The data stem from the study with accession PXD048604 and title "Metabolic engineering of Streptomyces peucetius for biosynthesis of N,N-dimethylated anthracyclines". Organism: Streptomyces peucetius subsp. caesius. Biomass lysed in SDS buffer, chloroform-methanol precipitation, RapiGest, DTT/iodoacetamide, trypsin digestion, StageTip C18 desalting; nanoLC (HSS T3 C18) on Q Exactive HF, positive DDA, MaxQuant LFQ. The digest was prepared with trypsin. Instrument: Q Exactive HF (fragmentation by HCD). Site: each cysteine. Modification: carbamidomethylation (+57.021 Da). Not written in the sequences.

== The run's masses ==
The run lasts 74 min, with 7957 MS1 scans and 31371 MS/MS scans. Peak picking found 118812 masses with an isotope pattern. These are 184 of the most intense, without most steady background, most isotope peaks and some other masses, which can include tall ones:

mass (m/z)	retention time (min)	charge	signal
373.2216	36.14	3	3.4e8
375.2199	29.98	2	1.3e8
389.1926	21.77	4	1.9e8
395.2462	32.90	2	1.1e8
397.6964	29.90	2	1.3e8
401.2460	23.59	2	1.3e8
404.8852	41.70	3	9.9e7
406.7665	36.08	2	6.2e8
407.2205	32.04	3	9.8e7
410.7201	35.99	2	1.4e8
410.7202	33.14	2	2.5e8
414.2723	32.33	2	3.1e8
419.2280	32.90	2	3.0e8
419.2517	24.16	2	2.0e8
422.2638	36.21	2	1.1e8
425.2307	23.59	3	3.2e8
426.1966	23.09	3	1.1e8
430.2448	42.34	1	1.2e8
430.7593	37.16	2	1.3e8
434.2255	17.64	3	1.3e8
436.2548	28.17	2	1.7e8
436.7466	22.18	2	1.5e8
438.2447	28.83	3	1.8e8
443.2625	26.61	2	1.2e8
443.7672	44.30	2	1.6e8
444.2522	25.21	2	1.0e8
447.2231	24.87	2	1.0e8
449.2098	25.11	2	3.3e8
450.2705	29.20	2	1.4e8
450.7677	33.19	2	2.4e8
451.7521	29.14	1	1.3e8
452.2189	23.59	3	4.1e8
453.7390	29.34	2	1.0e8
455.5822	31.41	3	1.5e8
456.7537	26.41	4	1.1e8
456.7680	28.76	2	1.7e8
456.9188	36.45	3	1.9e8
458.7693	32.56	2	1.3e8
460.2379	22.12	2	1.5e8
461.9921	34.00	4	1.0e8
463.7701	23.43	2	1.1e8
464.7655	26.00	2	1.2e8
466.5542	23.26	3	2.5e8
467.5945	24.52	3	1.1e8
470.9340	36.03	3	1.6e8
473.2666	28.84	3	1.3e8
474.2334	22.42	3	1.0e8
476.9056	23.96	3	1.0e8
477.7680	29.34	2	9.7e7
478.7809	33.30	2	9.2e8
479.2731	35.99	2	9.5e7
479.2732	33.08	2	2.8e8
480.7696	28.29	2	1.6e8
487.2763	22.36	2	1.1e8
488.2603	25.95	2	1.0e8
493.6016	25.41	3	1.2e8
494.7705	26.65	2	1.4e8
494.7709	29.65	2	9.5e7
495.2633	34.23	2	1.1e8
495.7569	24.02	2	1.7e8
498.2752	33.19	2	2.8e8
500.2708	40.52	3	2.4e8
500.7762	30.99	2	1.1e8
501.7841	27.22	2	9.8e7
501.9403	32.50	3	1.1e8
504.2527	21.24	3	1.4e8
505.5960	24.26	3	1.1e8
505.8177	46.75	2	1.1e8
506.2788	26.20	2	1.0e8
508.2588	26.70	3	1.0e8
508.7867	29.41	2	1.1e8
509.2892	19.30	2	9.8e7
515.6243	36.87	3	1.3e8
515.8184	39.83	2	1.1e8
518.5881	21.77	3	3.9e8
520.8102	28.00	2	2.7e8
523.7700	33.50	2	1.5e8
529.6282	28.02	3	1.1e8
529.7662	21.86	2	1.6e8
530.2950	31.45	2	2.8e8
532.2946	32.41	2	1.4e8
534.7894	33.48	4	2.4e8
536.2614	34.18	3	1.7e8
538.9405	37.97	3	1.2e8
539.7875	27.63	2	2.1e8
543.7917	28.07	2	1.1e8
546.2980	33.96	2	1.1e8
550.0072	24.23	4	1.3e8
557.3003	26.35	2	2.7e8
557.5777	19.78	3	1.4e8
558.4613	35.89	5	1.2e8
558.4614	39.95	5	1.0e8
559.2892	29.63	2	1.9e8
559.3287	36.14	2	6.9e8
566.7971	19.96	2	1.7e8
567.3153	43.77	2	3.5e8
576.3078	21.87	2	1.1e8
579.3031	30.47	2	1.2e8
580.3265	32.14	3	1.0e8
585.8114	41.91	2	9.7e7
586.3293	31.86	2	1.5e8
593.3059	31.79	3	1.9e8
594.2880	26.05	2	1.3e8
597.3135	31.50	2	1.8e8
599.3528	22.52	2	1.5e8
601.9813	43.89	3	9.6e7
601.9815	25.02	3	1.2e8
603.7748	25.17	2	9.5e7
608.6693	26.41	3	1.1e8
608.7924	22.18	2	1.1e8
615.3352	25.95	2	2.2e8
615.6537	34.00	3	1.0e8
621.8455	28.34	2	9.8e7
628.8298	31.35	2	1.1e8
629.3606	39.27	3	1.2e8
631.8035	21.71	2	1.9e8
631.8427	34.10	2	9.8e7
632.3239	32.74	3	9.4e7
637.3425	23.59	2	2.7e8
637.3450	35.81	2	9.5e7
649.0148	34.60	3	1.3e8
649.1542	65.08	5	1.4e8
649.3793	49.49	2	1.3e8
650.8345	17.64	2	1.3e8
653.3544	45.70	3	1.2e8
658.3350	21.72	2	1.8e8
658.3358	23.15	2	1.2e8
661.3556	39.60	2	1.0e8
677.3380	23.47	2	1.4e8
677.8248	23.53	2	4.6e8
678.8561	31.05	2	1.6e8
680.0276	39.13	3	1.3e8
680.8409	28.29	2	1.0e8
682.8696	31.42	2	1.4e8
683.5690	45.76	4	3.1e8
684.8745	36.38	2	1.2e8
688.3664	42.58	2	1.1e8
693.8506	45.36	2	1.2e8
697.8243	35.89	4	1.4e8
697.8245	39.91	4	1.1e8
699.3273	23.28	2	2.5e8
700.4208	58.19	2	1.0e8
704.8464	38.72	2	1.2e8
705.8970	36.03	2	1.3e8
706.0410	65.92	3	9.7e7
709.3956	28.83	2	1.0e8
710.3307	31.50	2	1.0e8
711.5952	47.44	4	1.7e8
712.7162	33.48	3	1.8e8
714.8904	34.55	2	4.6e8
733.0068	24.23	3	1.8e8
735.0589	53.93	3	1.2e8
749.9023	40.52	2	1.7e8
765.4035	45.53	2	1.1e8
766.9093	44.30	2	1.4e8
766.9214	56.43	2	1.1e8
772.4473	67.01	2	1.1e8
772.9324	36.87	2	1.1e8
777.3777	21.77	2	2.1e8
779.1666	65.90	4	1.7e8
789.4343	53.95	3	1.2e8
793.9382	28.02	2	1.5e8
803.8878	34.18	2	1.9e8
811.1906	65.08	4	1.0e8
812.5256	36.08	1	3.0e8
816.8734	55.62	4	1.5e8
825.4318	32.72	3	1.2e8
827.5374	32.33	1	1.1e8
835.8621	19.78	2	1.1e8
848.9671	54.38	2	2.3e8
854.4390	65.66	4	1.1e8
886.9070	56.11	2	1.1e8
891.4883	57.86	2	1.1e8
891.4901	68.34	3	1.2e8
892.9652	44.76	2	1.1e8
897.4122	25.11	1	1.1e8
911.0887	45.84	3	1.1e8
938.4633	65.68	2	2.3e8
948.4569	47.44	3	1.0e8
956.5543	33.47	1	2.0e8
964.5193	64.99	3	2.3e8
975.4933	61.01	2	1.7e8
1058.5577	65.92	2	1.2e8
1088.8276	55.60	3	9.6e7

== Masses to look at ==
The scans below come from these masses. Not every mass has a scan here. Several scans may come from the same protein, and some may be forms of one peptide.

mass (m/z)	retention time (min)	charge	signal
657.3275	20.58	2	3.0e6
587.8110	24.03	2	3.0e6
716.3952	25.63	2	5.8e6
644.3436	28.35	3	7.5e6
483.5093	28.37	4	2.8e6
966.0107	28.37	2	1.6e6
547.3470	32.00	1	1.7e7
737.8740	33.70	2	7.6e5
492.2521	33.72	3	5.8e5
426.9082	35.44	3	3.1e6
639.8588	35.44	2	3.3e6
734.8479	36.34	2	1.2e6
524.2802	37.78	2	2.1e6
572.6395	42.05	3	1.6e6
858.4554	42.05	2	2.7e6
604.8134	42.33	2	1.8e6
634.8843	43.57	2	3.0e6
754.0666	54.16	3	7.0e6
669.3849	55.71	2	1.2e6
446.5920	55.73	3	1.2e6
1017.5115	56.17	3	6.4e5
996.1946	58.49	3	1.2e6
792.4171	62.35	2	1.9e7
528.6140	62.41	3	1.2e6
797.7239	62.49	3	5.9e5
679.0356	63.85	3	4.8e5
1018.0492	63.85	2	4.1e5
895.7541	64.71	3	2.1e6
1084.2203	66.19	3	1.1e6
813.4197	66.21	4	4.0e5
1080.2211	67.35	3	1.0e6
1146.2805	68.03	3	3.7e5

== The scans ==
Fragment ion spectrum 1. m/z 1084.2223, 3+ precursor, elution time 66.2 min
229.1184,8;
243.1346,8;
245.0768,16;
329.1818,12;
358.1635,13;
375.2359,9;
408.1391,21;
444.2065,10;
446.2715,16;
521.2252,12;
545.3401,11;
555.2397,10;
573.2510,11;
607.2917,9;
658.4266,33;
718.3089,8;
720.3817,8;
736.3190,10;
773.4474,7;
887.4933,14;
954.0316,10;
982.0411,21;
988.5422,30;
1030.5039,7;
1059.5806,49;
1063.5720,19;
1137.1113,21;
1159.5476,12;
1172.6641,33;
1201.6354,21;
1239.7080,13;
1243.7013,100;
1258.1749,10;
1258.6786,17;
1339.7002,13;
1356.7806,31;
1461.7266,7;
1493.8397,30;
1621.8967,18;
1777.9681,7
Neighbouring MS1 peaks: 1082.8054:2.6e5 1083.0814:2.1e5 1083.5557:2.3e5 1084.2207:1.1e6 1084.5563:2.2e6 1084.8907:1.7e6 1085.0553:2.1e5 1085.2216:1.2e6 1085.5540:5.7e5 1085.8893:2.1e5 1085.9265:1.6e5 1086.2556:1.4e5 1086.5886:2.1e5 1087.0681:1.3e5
Top candidate: SQIDEYLEFYGGAGVQHIALATNDIVATVR (prob. 99%)
Fragment matches:
ion	m/z
internal ID	229.1184
internal LE	243.1346
internal DE	245.0768
b3	329.1818
internal IDE	358.1635
y3	375.2359
internal DEY	408.1391
b4	444.2065
y4	446.2715
internal IDEY	521.2252
y5	545.3401
b5-18	555.2397
b5	573.2510
y6	658.4266
b6-18	718.3089
b6	736.3190
y7	773.4474
y8	887.4933
y20^2+	982.0411
y9	988.5422
y10	1059.5806
y21^2+	1063.5720
y22^2+	1137.1113
y11	1172.6641
y23^2+	1201.6354
y12	1243.7013
y24^2+	1258.1749
y24^2+ M+1	1258.6786
y25^2+	1339.7002
y13	1356.7806
y27^2+	1461.7266
y14	1493.8397
y15	1621.8967
y17	1777.9681

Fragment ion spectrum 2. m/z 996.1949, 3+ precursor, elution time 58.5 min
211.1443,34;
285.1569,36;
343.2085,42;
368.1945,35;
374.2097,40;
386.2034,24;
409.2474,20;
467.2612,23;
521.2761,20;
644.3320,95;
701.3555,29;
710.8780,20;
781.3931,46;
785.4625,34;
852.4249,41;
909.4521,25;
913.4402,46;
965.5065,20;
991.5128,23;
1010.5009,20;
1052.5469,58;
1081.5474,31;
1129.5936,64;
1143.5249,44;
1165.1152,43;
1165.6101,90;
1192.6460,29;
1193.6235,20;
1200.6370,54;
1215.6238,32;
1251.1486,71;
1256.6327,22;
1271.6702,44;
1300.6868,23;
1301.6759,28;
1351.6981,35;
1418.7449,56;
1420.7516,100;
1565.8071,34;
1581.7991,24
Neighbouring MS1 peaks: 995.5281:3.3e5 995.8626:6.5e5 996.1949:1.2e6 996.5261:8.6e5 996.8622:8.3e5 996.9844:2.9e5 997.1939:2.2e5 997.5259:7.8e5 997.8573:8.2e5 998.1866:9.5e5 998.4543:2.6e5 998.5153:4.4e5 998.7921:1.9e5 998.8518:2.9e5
Top candidate: VGQTVATPRPGQPFEPSALSLAHPWWR via the M+1 peak (prob. 99%)
Fragment matches:
ion	m/z
b3	285.1569
b4-18	368.1945
b4	386.2034
b5-18	467.2612
y4	644.3320
y12^2+	710.8780
y5	781.3931
y6	852.4249
y7	965.5065
y8	1052.5469
y20^2+	1165.1152
y20^2+ M+1	1165.6101
b12	1192.6460
y21^2+	1215.6238
y22^2+	1251.1486
b13-18	1271.6702
y23^2+	1300.6868
b14-18	1418.7449
y12	1420.7516
b15	1565.8071

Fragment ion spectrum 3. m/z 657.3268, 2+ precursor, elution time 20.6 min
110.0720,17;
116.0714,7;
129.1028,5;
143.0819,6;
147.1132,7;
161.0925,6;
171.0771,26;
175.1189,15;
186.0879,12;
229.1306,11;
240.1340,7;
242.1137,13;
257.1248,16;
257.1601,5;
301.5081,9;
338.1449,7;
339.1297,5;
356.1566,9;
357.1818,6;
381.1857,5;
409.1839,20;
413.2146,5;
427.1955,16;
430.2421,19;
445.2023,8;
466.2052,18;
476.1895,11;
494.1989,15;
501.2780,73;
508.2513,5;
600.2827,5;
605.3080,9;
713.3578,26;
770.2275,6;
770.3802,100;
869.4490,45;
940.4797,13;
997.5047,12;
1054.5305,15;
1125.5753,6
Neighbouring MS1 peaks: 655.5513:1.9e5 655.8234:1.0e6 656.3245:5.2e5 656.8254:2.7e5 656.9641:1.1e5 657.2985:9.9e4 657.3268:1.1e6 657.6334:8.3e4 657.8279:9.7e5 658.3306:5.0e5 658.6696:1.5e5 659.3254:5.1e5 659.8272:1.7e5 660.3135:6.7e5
Top candidate: STAGGAVGPDAPASR (prob. 99%)
Fragment matches:
ion	m/z
a2	161.0925
b2-18	171.0771
y1	175.1189
internal AGG	186.0879
internal APA	240.1340
b3-18	242.1137
internal AGGA	257.1248
b5-18	356.1566
y7^2+	357.1818
y4-17	413.2146
b6-18	427.1955
y4	430.2421
b6	445.2023
y5	501.2780
y7	713.3578
y8	770.3802
y9	869.4490
y10	940.4797
y11	997.5047
y12	1054.5305
y13	1125.5753

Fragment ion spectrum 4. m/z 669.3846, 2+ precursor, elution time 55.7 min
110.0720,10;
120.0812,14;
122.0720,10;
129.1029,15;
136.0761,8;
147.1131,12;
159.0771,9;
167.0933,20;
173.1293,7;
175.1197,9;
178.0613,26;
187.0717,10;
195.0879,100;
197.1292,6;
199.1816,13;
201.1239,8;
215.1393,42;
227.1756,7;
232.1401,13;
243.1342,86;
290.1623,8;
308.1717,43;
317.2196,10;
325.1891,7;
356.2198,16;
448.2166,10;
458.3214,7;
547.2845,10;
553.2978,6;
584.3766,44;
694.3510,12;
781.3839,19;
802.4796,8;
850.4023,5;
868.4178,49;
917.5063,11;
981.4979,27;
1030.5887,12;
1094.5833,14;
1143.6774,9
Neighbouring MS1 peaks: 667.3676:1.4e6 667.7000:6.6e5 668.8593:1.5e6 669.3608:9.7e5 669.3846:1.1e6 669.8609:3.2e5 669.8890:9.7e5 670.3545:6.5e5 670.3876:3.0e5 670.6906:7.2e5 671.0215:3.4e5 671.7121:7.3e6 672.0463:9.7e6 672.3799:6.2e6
Top candidate: GHLLDAFPGLGLK (prob. 99%)
Source protein: DUF4865 family protein (OGH68_04130, A0ABY6I4Q5)
Fragment matches:
ion	m/z
immonium H	110.0720
immonium F	120.0812
y1-18	129.1029
y1	147.1131
internal DA-28	159.0771
a2	167.0933
internal DA	187.0717
b2	195.0879
internal LL-28	199.1816
internal LL	227.1756
b3-18	290.1623
b3	308.1717
y3	317.2196
internal PGLG	325.1891
y6	584.3766
y8	802.4796
y9	917.5063
y10	1030.5887
y11	1143.6774
Another precursor seems to contribute: LEILSSFVSEGR [z=2] - y1 175.1197, y2 232.1401, b2 243.1342, b3 356.2198, y4 448.2166, y5 547.2845, y6 694.3510, y7 781.3839, y8 868.4178, y9 981.4979, y10 1094.5833

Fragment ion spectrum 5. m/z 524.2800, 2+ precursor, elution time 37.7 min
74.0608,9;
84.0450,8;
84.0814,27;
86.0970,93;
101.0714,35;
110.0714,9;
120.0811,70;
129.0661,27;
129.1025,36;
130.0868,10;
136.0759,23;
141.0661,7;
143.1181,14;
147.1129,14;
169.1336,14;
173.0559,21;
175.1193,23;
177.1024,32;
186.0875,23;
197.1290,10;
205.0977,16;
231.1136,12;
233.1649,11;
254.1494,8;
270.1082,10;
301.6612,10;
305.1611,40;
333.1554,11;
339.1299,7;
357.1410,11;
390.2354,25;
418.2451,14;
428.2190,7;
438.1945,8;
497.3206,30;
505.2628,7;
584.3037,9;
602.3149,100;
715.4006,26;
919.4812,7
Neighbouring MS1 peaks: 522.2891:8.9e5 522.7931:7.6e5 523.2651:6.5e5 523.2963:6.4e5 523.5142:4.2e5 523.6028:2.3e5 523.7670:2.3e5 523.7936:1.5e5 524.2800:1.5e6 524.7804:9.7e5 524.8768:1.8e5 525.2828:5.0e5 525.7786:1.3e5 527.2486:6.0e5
Top candidate: GAGFLPDGSVK (prob. 99%)
Fragment matches:
ion	m/z
immonium K-17	84.0814
immonium L/I	86.0970
a2	101.0714
immonium F	120.0811
b2	129.0661
y1-18	129.1025
y1-17	130.0868
y1	147.1129
internal DG	173.0559
internal GF-28	177.1024
b3	186.0875
internal GF	205.0977
internal PDG	270.1082
y6^2+	301.6612
a4	305.1611
b4	333.1554
internal PDGS	357.1410
y4	390.2354
y5	505.2628
y6-18	584.3037
y6	602.3149
y7	715.4006
y9	919.4812

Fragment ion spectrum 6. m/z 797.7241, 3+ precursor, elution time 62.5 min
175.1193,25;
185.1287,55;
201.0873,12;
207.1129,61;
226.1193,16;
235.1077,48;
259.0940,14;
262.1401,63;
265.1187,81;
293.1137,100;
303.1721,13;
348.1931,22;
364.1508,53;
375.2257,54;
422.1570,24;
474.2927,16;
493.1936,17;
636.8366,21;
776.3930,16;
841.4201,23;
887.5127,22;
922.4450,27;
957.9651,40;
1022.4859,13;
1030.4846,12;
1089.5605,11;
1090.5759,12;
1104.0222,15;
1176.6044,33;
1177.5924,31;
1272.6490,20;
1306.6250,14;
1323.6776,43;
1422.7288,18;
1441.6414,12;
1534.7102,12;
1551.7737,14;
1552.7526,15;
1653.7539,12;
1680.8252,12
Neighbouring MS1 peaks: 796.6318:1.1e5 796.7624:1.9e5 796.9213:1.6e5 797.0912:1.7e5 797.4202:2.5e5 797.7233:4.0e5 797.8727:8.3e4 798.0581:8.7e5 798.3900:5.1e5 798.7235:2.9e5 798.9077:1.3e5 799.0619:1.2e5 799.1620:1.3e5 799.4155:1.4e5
Top candidate: LAYEAYEEVFSSDRWAVLDK (prob. 99%)
Fragment matches:
ion	m/z
b2	185.1287
internal EA	201.0873
internal AY-28	207.1129
internal AY	235.1077
internal EE	259.0940
y2	262.1401
internal YE-28	265.1187
internal YE	293.1137
b3	348.1931
internal AYE	364.1508
y3	375.2257
internal YEE	422.1570
y4	474.2927
internal EAYE	493.1936
y13^2+	776.3930
y7	887.5127
y15^2+	922.4450
y16^2+	957.9651
y17^2+	1022.4859
y9	1089.5605
y18^2+	1104.0222
y10	1176.6044
y11	1323.6776
y12	1422.7288
y13	1551.7737
y14	1680.8252

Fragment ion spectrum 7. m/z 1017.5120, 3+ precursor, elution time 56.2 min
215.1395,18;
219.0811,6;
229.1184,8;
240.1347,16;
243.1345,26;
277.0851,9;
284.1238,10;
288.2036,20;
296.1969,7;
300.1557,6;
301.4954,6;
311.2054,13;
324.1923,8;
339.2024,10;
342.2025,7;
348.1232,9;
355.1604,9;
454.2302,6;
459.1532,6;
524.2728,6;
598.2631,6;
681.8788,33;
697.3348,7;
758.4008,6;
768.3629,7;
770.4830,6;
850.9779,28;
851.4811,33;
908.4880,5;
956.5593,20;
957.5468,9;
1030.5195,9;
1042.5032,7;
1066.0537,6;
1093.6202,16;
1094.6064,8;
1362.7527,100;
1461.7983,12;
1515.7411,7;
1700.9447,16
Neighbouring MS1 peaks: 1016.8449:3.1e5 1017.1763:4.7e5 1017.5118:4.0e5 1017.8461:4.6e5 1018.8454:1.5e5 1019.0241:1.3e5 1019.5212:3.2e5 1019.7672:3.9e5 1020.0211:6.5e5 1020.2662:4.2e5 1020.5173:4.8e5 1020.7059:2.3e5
Top candidate: ELVEAM(+15.99)ETAGWDPAAVPTAHGEQVAAILR via the M+2 peak (prob. 90%)
Fragment matches:
ion	m/z
a2	215.1395
internal AM(+15.99)	219.0811
internal VE	229.1184
internal PAA	240.1347
b2	243.1345
internal M(+15.99)E	277.0851
internal DPA	284.1238
y2	288.2036
internal VEA	300.1557
b3-18	324.1923
internal PAAV	339.2024
b3	342.2025
internal EAM(+15.99)	348.1232
internal DPAA	355.1604
b5-18	524.2728
y13^2+	681.8788
y7	770.4830
y17^2+	850.9779
y17^2+ M+1	851.4811
y18^2+	908.4880
y9	956.5593
y10	1093.6202
y13	1362.7527
y17	1700.9447

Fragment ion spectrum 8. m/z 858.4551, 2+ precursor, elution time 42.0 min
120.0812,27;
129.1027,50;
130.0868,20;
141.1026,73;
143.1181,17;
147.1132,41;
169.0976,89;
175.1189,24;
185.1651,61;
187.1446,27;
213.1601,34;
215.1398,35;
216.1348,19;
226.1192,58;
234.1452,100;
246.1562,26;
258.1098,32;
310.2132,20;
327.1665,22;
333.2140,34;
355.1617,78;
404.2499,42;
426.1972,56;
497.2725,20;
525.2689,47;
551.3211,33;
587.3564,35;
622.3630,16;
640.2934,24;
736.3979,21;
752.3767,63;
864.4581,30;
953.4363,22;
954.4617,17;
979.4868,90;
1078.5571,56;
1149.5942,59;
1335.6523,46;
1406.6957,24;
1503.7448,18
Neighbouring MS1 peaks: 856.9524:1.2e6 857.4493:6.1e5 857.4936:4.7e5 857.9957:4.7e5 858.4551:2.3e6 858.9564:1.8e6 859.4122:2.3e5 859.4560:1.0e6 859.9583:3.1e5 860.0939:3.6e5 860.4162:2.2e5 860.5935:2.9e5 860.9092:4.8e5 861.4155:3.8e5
Top candidate: VLPAGEAVDQNAFAVSK (prob. 99%)
Fragment matches:
ion	m/z
immonium F	120.0812
y1-18	129.1027
y1-17	130.0868
internal PA-28	141.1026
y1	147.1132
internal PA	169.0976
a2	185.1651
b2	213.1601
y2-18	216.1348
internal PAG	226.1192
y2	234.1452
internal AGE	258.1098
b3	310.2132
y3	333.2140
internal PAGE	355.1617
y4	404.2499
internal PAGEA	426.1972
internal PAGEAV	525.2689
y5	551.3211
y6	622.3630
y7	736.3979
y15^2+	752.3767
y8	864.4581
y9	979.4868
y10	1078.5571
y11	1149.5942
y13	1335.6523
y14	1406.6957
y15	1503.7448

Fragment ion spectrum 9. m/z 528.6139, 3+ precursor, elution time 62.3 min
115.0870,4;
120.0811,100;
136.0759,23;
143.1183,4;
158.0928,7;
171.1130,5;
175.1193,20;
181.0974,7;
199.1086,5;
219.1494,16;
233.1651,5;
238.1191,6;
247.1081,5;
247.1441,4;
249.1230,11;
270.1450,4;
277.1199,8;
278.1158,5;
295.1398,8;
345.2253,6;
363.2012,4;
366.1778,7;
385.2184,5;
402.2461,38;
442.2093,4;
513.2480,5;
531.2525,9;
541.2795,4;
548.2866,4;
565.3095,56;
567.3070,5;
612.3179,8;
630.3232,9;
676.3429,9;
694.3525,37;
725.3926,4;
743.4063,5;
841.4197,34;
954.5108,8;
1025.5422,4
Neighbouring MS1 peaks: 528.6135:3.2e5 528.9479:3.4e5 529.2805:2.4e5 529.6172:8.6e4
Top candidate: VFGGPTALFEYGGLR (prob. 99%)
Fragment matches:
ion	m/z
immonium F	120.0811
immonium Y	136.0759
internal GL-28	143.1183
y1-17	158.0928
internal GL	171.1130
y1	175.1193
internal PT-18	181.0974
internal PT	199.1086
a2	219.1494
b2	247.1441
internal FE-28	249.1230
internal PTA	270.1450
internal FE	277.1199
internal YGG	278.1158
y3	345.2253
y4-17	385.2184
y4	402.2461
b6-18	541.2795
y5-17	548.2866
y5	565.3095
b7	630.3232
y6-18	676.3429
y6	694.3525
b8-18	725.3926
b8	743.4063
y7	841.4197
y8	954.5108
y9	1025.5422

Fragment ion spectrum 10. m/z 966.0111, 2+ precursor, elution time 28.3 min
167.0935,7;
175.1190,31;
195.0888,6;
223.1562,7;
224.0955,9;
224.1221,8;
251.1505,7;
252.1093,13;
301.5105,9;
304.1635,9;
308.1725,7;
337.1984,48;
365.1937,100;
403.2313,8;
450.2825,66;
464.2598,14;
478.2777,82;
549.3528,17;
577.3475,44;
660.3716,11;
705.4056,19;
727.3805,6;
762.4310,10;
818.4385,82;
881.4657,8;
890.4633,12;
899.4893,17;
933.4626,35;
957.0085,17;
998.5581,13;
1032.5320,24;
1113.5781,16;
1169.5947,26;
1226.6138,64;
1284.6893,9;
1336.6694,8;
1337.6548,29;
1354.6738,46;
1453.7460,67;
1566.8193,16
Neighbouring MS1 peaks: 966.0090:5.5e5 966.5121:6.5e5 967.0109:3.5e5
Top candidate: LGGHIVQGHVDGTGTVVER (prob. 99%)
Fragment matches:
ion	m/z
internal GH-28	167.0935
y1	175.1190
internal GH	195.0888
internal HI-28	223.1562
internal HI	251.1505
internal GGH	252.1093
y2	304.1635
internal GHI	308.1725
a4	337.1984
b4	365.1937
y3	403.2313
a5	450.2825
b5	478.2777
a6	549.3528
b6	577.3475
y6	660.3716
b7	705.4056
y14^2+	727.3805
b8	762.4310
y8	818.4385
b9-18	881.4657
b9	899.4893
y9	933.4626
p-18^2+	957.0085
b10	998.5581
y10	1032.5320
b11	1113.5781
y11	1169.5947
y12	1226.6138
y13-18	1336.6694
y13-17	1337.6548
y13	1354.6738
y14	1453.7460
y15	1566.8193

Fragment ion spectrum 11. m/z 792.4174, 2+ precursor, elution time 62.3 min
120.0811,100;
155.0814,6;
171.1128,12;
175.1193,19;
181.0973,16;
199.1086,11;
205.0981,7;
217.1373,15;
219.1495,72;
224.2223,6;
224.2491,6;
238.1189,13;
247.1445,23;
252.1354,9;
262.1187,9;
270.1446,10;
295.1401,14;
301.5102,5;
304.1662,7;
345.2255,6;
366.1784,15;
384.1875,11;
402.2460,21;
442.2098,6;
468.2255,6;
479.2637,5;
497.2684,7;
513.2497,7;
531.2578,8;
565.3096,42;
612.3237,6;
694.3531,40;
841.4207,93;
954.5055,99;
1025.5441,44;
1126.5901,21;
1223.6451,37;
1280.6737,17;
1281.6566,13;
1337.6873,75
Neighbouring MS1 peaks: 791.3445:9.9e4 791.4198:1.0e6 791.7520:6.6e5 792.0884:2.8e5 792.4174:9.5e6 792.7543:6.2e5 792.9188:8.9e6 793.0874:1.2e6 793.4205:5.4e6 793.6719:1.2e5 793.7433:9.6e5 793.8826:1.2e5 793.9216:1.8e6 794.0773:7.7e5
Same neutral mass as scan 9, at another charge and at about the same time. Recurring here: that scan's y1, y3, y4, y5, y6, y7, y8 and y9.
Top candidate: VFGGPTALFEYGGLR (prob. 99%)
Fragment matches:
ion	m/z
immonium F	120.0811
internal GP	155.0814
internal GL	171.1128
y1	175.1193
internal PT-18	181.0973
internal PT	199.1086
internal FG	205.0981
a2	219.1495
b2	247.1445
internal PTA-18	252.1354
internal FGG	262.1187
internal PTA	270.1446
b3	304.1662
y3	345.2255
y4	402.2460
y5	565.3096
y11^2+	612.3237
y6	694.3531
y7	841.4207
y8	954.5055
y9	1025.5441
y10	1126.5901
y11	1223.6451
y12	1280.6737
y13	1337.6873

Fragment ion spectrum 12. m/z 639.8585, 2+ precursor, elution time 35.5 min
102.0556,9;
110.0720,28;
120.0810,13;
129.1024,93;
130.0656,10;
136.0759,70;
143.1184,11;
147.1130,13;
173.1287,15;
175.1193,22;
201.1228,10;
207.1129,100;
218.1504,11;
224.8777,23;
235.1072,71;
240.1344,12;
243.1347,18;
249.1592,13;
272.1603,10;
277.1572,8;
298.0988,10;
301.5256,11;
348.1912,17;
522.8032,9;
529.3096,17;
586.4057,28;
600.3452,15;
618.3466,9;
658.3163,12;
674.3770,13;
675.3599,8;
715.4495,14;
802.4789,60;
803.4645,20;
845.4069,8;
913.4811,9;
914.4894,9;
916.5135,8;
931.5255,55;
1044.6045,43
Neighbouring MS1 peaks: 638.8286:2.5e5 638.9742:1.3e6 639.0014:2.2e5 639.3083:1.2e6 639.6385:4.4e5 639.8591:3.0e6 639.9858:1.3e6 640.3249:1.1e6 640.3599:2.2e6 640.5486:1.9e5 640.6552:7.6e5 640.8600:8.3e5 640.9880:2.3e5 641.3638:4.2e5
Top candidate: AYLESEGLLRK (prob. 99%)
Source protein: ABC transporter substrate-binding protein (OGH68_20480, A0ABY6IBM7)
Fragment matches:
ion	m/z
immonium E	102.0556
y1-18	129.1024
immonium Y	136.0759
y1	147.1130
a2	207.1129
b2	235.1072
internal LE	243.1347
internal YL-28	249.1592
internal YL	277.1572
b3	348.1912
y9^2+	522.8032
y5	586.4057
y6	715.4495
y7	802.4789
b8-18	845.4069
y8-17	914.4894
y8	931.5255
y9	1044.6045

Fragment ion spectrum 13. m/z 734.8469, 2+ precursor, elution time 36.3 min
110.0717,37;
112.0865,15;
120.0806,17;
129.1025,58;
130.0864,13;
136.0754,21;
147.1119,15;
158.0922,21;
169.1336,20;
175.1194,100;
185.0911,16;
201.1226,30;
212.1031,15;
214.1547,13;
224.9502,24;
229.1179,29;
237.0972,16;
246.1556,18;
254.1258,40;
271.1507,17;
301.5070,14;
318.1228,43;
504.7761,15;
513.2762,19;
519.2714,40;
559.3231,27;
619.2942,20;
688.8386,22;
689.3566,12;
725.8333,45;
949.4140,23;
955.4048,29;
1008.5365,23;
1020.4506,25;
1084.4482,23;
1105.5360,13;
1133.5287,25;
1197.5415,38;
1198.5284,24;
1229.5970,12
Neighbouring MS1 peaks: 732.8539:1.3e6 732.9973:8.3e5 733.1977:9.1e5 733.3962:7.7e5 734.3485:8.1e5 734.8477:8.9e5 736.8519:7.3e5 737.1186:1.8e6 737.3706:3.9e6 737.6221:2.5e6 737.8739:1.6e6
Top candidate: NRLECFEAICR via the M+1 peak (prob. 99%)
Fragment matches:
ion	m/z
immonium R-17	112.0865
immonium F	120.0806
y1-17	158.0922
y1	175.1194
b2-17	254.1258
b2	271.1507
y2-17	318.1228
b4	513.2762
y4	519.2714
p-17^2+	725.8333
b7	949.4140
y7	955.4048
b8	1020.4506
y8	1084.4482
a9	1105.5360
b9	1133.5287
y9	1197.5415

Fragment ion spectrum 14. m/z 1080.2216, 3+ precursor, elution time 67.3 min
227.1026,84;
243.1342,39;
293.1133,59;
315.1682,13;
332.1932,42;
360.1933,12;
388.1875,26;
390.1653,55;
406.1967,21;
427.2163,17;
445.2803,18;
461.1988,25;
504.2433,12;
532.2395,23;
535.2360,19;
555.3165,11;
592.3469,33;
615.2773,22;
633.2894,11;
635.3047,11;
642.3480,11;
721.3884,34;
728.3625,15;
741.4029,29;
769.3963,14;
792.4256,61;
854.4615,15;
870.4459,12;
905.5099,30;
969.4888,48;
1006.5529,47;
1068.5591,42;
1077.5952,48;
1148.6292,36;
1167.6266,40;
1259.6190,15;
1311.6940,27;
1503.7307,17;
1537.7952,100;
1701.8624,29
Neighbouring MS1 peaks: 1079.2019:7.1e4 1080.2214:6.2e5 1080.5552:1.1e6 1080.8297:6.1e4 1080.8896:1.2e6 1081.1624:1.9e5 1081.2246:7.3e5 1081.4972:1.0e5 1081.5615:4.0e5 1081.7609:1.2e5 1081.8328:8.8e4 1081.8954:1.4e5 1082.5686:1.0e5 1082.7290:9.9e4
Top candidate: ELYEPSLEKGEIDVVPEYAATLAEFLNAK (prob. 99%)
Source protein: ABC transporter substrate-binding protein (OGH68_20480, A0ABY6IBM7)
Fragment matches:
ion	m/z
internal EP	227.1026
b2	243.1342
internal YE	293.1133
y3-17	315.1682
y3	332.1932
b3-18	388.1875
internal YEP	390.1653
b3	406.1967
internal EPSL	427.2163
y4	445.2803
internal EFLN	504.2433
internal PEYAA	532.2395
b4	535.2360
internal PSLEK	555.3165
y5	592.3469
internal PEYAAT	633.2894
y6	721.3884
y14^2+	769.3963
y7	792.4256
y8	905.5099
y9	1006.5529
y10	1077.5952
y11	1148.6292
b23^2+	1259.6190
y12	1311.6940
b13	1503.7307
y14	1537.7952
b15	1701.8624

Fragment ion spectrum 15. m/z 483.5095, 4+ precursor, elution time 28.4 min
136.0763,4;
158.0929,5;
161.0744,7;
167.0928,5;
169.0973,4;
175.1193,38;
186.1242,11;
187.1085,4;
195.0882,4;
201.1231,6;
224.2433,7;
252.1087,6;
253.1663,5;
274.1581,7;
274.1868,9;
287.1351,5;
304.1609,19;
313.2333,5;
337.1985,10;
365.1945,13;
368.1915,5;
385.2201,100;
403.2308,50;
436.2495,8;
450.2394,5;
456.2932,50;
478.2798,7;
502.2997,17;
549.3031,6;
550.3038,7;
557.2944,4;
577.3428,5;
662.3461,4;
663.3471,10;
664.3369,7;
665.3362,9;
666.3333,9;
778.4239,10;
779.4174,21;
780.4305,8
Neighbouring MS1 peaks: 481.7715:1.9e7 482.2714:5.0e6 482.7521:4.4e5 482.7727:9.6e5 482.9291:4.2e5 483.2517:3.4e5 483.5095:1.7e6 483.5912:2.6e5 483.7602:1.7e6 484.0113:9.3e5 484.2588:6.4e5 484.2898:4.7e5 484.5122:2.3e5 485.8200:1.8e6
The same neutral mass as scan 10, in a different charge state and at about the same time. The peaks in common include that scan's b4, b5, b6, y1, y2 and y3.
Top candidate: LGGHIVQGHVDGTGTVVER (prob. 99%)
Fragment matches:
ion	m/z
y1-17	158.0929
internal GH-28	167.0928
y1	175.1193
internal GH	195.0882
internal TV	201.1231
internal GGH	252.1087
y2-17	287.1351
y2	304.1609
a4	337.1985
b4	365.1945
y3-18	385.2201
y3	403.2308
b5	478.2798
y4	502.2997
b11^2+	557.2944
b6	577.3428

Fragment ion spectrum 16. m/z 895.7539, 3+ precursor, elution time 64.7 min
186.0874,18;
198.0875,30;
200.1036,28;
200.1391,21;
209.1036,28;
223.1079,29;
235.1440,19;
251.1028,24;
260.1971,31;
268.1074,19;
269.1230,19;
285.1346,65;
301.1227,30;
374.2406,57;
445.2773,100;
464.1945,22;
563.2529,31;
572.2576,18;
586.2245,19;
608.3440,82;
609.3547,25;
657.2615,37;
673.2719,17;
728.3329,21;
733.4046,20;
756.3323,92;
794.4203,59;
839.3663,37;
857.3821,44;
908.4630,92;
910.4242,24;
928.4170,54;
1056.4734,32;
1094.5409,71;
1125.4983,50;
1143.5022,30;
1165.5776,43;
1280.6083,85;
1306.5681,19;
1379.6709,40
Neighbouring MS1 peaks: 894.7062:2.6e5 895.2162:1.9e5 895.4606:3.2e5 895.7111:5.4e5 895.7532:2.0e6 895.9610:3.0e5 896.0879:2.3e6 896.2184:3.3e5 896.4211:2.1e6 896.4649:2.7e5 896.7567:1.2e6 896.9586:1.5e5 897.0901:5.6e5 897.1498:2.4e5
Top candidate: FHN(+0.98)GEAVTAQSYVDAWNWYANIK (prob. 95%)
Fragment matches:
ion	m/z
internal AN	186.0874
internal AQ	200.1036
internal SY-28	223.1079
internal SY	251.1028
y2	260.1971
b2	285.1346
y3	374.2406
y4	445.2773
internal NWY	464.1945
b11-18^2+	563.2529
b11^2+	572.2576
b5	586.2245
y5	608.3440
b6	657.2615
a7	728.3329
b7	756.3323
y6	794.4203
b8-18	839.3663
b8	857.3821
y7	908.4630
b9	928.4170
b10	1056.4734
y8	1094.5409
b11-18	1125.4983
b11	1143.5022
y9	1165.5776
y10	1280.6083
b12	1306.5681
y11	1379.6709

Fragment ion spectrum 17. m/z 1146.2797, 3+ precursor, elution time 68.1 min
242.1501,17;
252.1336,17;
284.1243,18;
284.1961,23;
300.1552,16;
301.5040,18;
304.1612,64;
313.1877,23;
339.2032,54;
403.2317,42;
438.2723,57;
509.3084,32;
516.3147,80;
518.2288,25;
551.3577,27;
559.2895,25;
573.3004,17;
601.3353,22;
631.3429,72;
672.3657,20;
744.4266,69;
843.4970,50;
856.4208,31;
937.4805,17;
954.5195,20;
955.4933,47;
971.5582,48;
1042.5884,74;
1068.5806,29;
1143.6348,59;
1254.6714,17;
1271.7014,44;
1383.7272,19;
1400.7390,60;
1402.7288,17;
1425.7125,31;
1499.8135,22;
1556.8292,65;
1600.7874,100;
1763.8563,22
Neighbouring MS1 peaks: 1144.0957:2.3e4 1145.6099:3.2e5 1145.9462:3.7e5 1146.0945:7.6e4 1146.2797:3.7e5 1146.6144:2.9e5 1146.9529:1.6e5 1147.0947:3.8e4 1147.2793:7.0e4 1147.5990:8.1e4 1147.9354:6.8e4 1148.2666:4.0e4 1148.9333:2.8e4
Top candidate: SMLGEPQLVILDEPTAALGVEQTAQVLDLVER via the M+2 peak (prob. 99%)
Fragment matches:
ion	m/z
internal QL	242.1501
internal GEP	284.1243
internal LGE	300.1552
y2	304.1612
internal AALG	313.1877
internal PQL	339.2032
y3	403.2317
internal PQLV	438.2723
y4	516.3147
b5	518.2288
internal PQLVI	551.3577
y5	631.3429
y6	744.4266
y7	843.4970
b8	856.4208
b9-18	937.4805
y8-17	954.5195
b9	955.4933
y8	971.5582
y9	1042.5884
b10	1068.5806
y10	1143.6348
y11-17	1254.6714
y11	1271.7014
y12-17	1383.7272
y12	1400.7390
b13	1425.7125
y13	1499.8135
y14	1556.8292

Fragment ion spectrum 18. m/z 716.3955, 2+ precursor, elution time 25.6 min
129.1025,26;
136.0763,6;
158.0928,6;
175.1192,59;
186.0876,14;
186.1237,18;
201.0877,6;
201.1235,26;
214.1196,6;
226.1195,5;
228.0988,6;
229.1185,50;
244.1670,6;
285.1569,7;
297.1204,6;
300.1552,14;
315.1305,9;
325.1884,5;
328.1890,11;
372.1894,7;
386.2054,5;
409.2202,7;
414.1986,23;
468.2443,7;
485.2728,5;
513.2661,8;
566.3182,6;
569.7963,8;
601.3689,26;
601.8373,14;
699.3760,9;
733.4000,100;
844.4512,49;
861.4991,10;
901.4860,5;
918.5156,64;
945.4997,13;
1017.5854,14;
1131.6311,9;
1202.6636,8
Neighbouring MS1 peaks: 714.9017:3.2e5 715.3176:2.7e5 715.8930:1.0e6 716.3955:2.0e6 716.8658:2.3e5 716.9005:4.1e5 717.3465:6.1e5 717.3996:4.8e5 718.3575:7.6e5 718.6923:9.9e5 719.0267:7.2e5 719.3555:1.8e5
Top candidate: no confident match

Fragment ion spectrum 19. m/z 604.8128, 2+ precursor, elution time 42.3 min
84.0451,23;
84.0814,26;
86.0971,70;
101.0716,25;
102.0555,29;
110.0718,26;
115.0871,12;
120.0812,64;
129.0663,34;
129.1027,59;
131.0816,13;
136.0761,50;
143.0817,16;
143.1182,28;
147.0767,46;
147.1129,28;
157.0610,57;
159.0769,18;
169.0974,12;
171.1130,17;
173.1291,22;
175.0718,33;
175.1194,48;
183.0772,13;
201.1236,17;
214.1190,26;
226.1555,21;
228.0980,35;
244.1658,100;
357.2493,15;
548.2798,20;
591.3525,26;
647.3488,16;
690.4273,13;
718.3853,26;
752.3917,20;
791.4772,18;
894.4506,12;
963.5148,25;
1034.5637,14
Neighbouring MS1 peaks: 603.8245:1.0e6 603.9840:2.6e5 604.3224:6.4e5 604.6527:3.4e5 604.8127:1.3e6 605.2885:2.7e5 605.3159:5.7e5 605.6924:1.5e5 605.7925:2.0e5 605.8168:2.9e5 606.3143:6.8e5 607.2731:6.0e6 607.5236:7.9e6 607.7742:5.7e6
Top candidate: SSAGDTVSFLPK (prob. 99%)
Fragment matches:
ion	m/z
immonium K-17	84.0814
immonium L/I	86.0971
internal AG-28	101.0716
immonium F	120.0812
internal AG	129.0663
y1-18	129.1027
internal SA-28	131.0816
a2	147.0767
y1	147.1129
b2-18	157.0610
internal SA	159.0769
internal TV-28	173.1291
b2	175.0718
internal TV	201.1236
y2-18	226.1555
b3-18	228.0980
y2	244.1658
y3	357.2493
y5	591.3525
y6	690.4273
y7	791.4772
y9	963.5148
y10	1034.5637

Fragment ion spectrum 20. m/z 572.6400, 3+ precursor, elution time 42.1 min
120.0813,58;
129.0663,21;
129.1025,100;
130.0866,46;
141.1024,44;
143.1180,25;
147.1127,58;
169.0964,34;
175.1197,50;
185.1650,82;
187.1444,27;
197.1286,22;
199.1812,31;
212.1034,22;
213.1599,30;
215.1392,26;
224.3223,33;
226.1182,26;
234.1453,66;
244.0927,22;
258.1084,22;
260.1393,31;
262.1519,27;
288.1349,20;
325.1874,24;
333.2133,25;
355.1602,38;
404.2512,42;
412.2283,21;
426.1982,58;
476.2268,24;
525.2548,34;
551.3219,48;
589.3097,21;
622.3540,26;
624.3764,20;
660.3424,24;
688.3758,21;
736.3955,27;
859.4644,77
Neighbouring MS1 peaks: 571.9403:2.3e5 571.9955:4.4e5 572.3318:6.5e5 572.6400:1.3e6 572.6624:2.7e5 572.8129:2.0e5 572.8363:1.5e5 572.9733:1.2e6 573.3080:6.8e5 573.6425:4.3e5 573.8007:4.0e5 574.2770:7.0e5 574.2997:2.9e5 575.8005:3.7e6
The same neutral mass as scan 8, in a different charge state and at about the same time. Shared peaks include that scan's b2, y1, y2, y3, y4, y5, y6 and y7.
Top candidate: VLPAGEAVDQNAFAVSK (prob. 99%)
Fragment matches:
ion	m/z
immonium F	120.0813
y1-18	129.1025
y1-17	130.0866
y1	147.1127
a2	185.1650
b2	213.1599
internal PAG	226.1182
y2	234.1453
internal AGE	258.1084
y3	333.2133
internal PAGE	355.1602
y4	404.2512
internal PAGEA	426.1982
y5	551.3219
y6	622.3540
y7	736.3955

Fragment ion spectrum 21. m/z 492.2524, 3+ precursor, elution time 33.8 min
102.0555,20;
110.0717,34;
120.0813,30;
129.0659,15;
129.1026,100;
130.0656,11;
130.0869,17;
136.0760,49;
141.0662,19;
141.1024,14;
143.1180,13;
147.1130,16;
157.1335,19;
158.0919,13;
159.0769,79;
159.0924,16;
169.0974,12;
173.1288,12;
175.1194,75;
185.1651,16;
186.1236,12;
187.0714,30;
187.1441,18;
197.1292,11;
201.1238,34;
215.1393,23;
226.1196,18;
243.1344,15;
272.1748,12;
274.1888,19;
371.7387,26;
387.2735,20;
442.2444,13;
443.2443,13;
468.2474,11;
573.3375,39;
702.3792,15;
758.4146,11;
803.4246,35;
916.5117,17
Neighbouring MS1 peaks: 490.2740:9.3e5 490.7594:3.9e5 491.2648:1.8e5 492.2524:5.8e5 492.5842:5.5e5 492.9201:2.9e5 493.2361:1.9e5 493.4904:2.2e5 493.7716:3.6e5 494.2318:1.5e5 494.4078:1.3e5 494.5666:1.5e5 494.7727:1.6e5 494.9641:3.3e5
Top candidate: DAEDKLTEGELVR (prob. 99%)
Source protein: Putative cytochrome P450 (cyp881, Q70AR9)
Fragment matches:
ion	m/z
immonium E	102.0555
y1-17	158.0919
a2	159.0769
y1	175.1194
b2	187.0714
y2	274.1888
y3	387.2735
y5	573.3375
y6	702.3792
y7	803.4246
y8	916.5117

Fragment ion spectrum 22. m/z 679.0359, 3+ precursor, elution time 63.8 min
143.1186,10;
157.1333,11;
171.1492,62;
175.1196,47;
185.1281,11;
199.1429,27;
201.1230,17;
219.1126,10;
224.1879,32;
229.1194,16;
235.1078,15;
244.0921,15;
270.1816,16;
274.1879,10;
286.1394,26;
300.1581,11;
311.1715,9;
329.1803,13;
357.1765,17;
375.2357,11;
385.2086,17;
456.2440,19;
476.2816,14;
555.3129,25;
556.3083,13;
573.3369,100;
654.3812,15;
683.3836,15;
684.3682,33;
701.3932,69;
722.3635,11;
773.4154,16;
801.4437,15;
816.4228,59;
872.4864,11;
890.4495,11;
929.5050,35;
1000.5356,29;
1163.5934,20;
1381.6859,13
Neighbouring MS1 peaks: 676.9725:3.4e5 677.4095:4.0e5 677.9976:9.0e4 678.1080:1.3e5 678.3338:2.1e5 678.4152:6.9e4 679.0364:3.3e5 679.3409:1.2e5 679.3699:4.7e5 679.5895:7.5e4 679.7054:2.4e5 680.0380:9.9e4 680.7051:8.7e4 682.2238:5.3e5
Top candidate: VVADGLVFAYALDQPTTVR (prob. 99%)
Fragment matches:
ion	m/z
internal AL-28	157.1333
a2	171.1492
y1	175.1196
internal AL	185.1281
b2	199.1429
internal TV	201.1230
internal FA	219.1126
internal LD	229.1194
internal AY	235.1078
internal DQ	244.0921
b3	270.1816
y2	274.1879
internal VAD	286.1394
internal LDQ	357.1765
y3	375.2357
b4	385.2086
y8-18^2+	456.2440
y4	476.2816
b6	555.3129
y5-17	556.3083
y5	573.3369
b7	654.3812
y6-18	683.3836
y6-17	684.3682
y6	701.3932
b8	801.4437
y7	816.4228
b9	872.4864
y8	929.5050
y9	1000.5356
y10	1163.5934
y12	1381.6859

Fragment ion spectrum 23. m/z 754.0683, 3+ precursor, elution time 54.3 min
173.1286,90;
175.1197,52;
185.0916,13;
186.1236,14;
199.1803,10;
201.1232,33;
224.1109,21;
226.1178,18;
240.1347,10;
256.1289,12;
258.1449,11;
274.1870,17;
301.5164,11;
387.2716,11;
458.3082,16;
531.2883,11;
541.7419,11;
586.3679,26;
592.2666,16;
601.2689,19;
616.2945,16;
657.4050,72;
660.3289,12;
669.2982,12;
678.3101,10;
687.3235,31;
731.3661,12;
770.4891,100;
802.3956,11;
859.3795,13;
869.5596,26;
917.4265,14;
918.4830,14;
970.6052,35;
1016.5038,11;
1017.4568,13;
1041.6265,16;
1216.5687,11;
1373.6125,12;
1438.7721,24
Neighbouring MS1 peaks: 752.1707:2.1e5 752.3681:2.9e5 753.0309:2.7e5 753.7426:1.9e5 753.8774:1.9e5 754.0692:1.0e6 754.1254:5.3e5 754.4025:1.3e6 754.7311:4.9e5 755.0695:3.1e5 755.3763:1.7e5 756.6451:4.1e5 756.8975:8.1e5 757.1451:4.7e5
Top candidate: unknown

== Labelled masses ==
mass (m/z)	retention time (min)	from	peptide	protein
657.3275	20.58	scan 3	STAGGAVGPDAPASR	-
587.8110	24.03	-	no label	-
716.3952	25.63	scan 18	no label	-
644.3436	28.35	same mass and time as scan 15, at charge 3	LGGHIVQGHVDGTGTVVER	-
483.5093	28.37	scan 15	LGGHIVQGHVDGTGTVVER	-
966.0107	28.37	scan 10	LGGHIVQGHVDGTGTVVER	-
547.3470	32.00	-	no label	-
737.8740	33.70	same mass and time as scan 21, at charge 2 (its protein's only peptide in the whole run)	DAEDKLTEGELVR	cyp881 (rests on one peptide)
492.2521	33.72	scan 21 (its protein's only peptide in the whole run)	DAEDKLTEGELVR	cyp881 (rests on one peptide)
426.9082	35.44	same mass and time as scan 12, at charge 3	AYLESEGLLRK	ABC transporter substrate-binding protein (A0ABY6IBM7)
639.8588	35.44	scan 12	AYLESEGLLRK	ABC transporter substrate-binding protein (A0ABY6IBM7)
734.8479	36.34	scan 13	NRLECFEAICR via the M+1 peak	-
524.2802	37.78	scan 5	GAGFLPDGSVK	-
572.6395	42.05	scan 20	VLPAGEAVDQNAFAVSK	-
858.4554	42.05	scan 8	VLPAGEAVDQNAFAVSK	-
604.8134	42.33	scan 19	SSAGDTVSFLPK	-
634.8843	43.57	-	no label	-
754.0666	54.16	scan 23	no label	-
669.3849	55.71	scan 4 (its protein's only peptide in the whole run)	GHLLDAFPGLGLK	DUF4865 family protein (A0ABY6I4Q5) (rests on one peptide)
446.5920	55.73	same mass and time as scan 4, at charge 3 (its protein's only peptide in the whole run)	GHLLDAFPGLGLK	DUF4865 family protein (A0ABY6I4Q5) (rests on one peptide)
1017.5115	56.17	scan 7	ELVEAM(+15.99)ETAGWDPAAVPTAHGEQVAAILR via the M+2 peak	-
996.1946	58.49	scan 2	VGQTVATPRPGQPFEPSALSLAHPWWR via the M+1 peak	-
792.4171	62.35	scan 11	VFGGPTALFEYGGLR	-
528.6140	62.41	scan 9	VFGGPTALFEYGGLR	-
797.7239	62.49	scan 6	LAYEAYEEVFSSDRWAVLDK	-
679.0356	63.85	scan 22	VVADGLVFAYALDQPTTVR	-
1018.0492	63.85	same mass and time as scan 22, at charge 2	VVADGLVFAYALDQPTTVR	-
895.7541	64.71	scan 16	FHN(+0.98)GEAVTAQSYVDAWNWYANIK	-
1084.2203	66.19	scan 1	SQIDEYLEFYGGAGVQHIALATNDIVATVR	-
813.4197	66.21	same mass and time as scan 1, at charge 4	SQIDEYLEFYGGAGVQHIALATNDIVATVR	-
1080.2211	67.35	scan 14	ELYEPSLEKGEIDVVPEYAATLAEFLNAK	ABC transporter substrate-binding protein (A0ABY6IBM7)
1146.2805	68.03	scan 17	SMLGEPQLVILDEPTAALGVEQTAQVLDLVER via the M+2 peak	-

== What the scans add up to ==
- Scans 12 and 14: 2 peptides of ABC transporter substrate-binding protein (OGH68_20480, A0ABY6IBM7). These scans cover residues 85-113 and 315-325 of its 325 residues.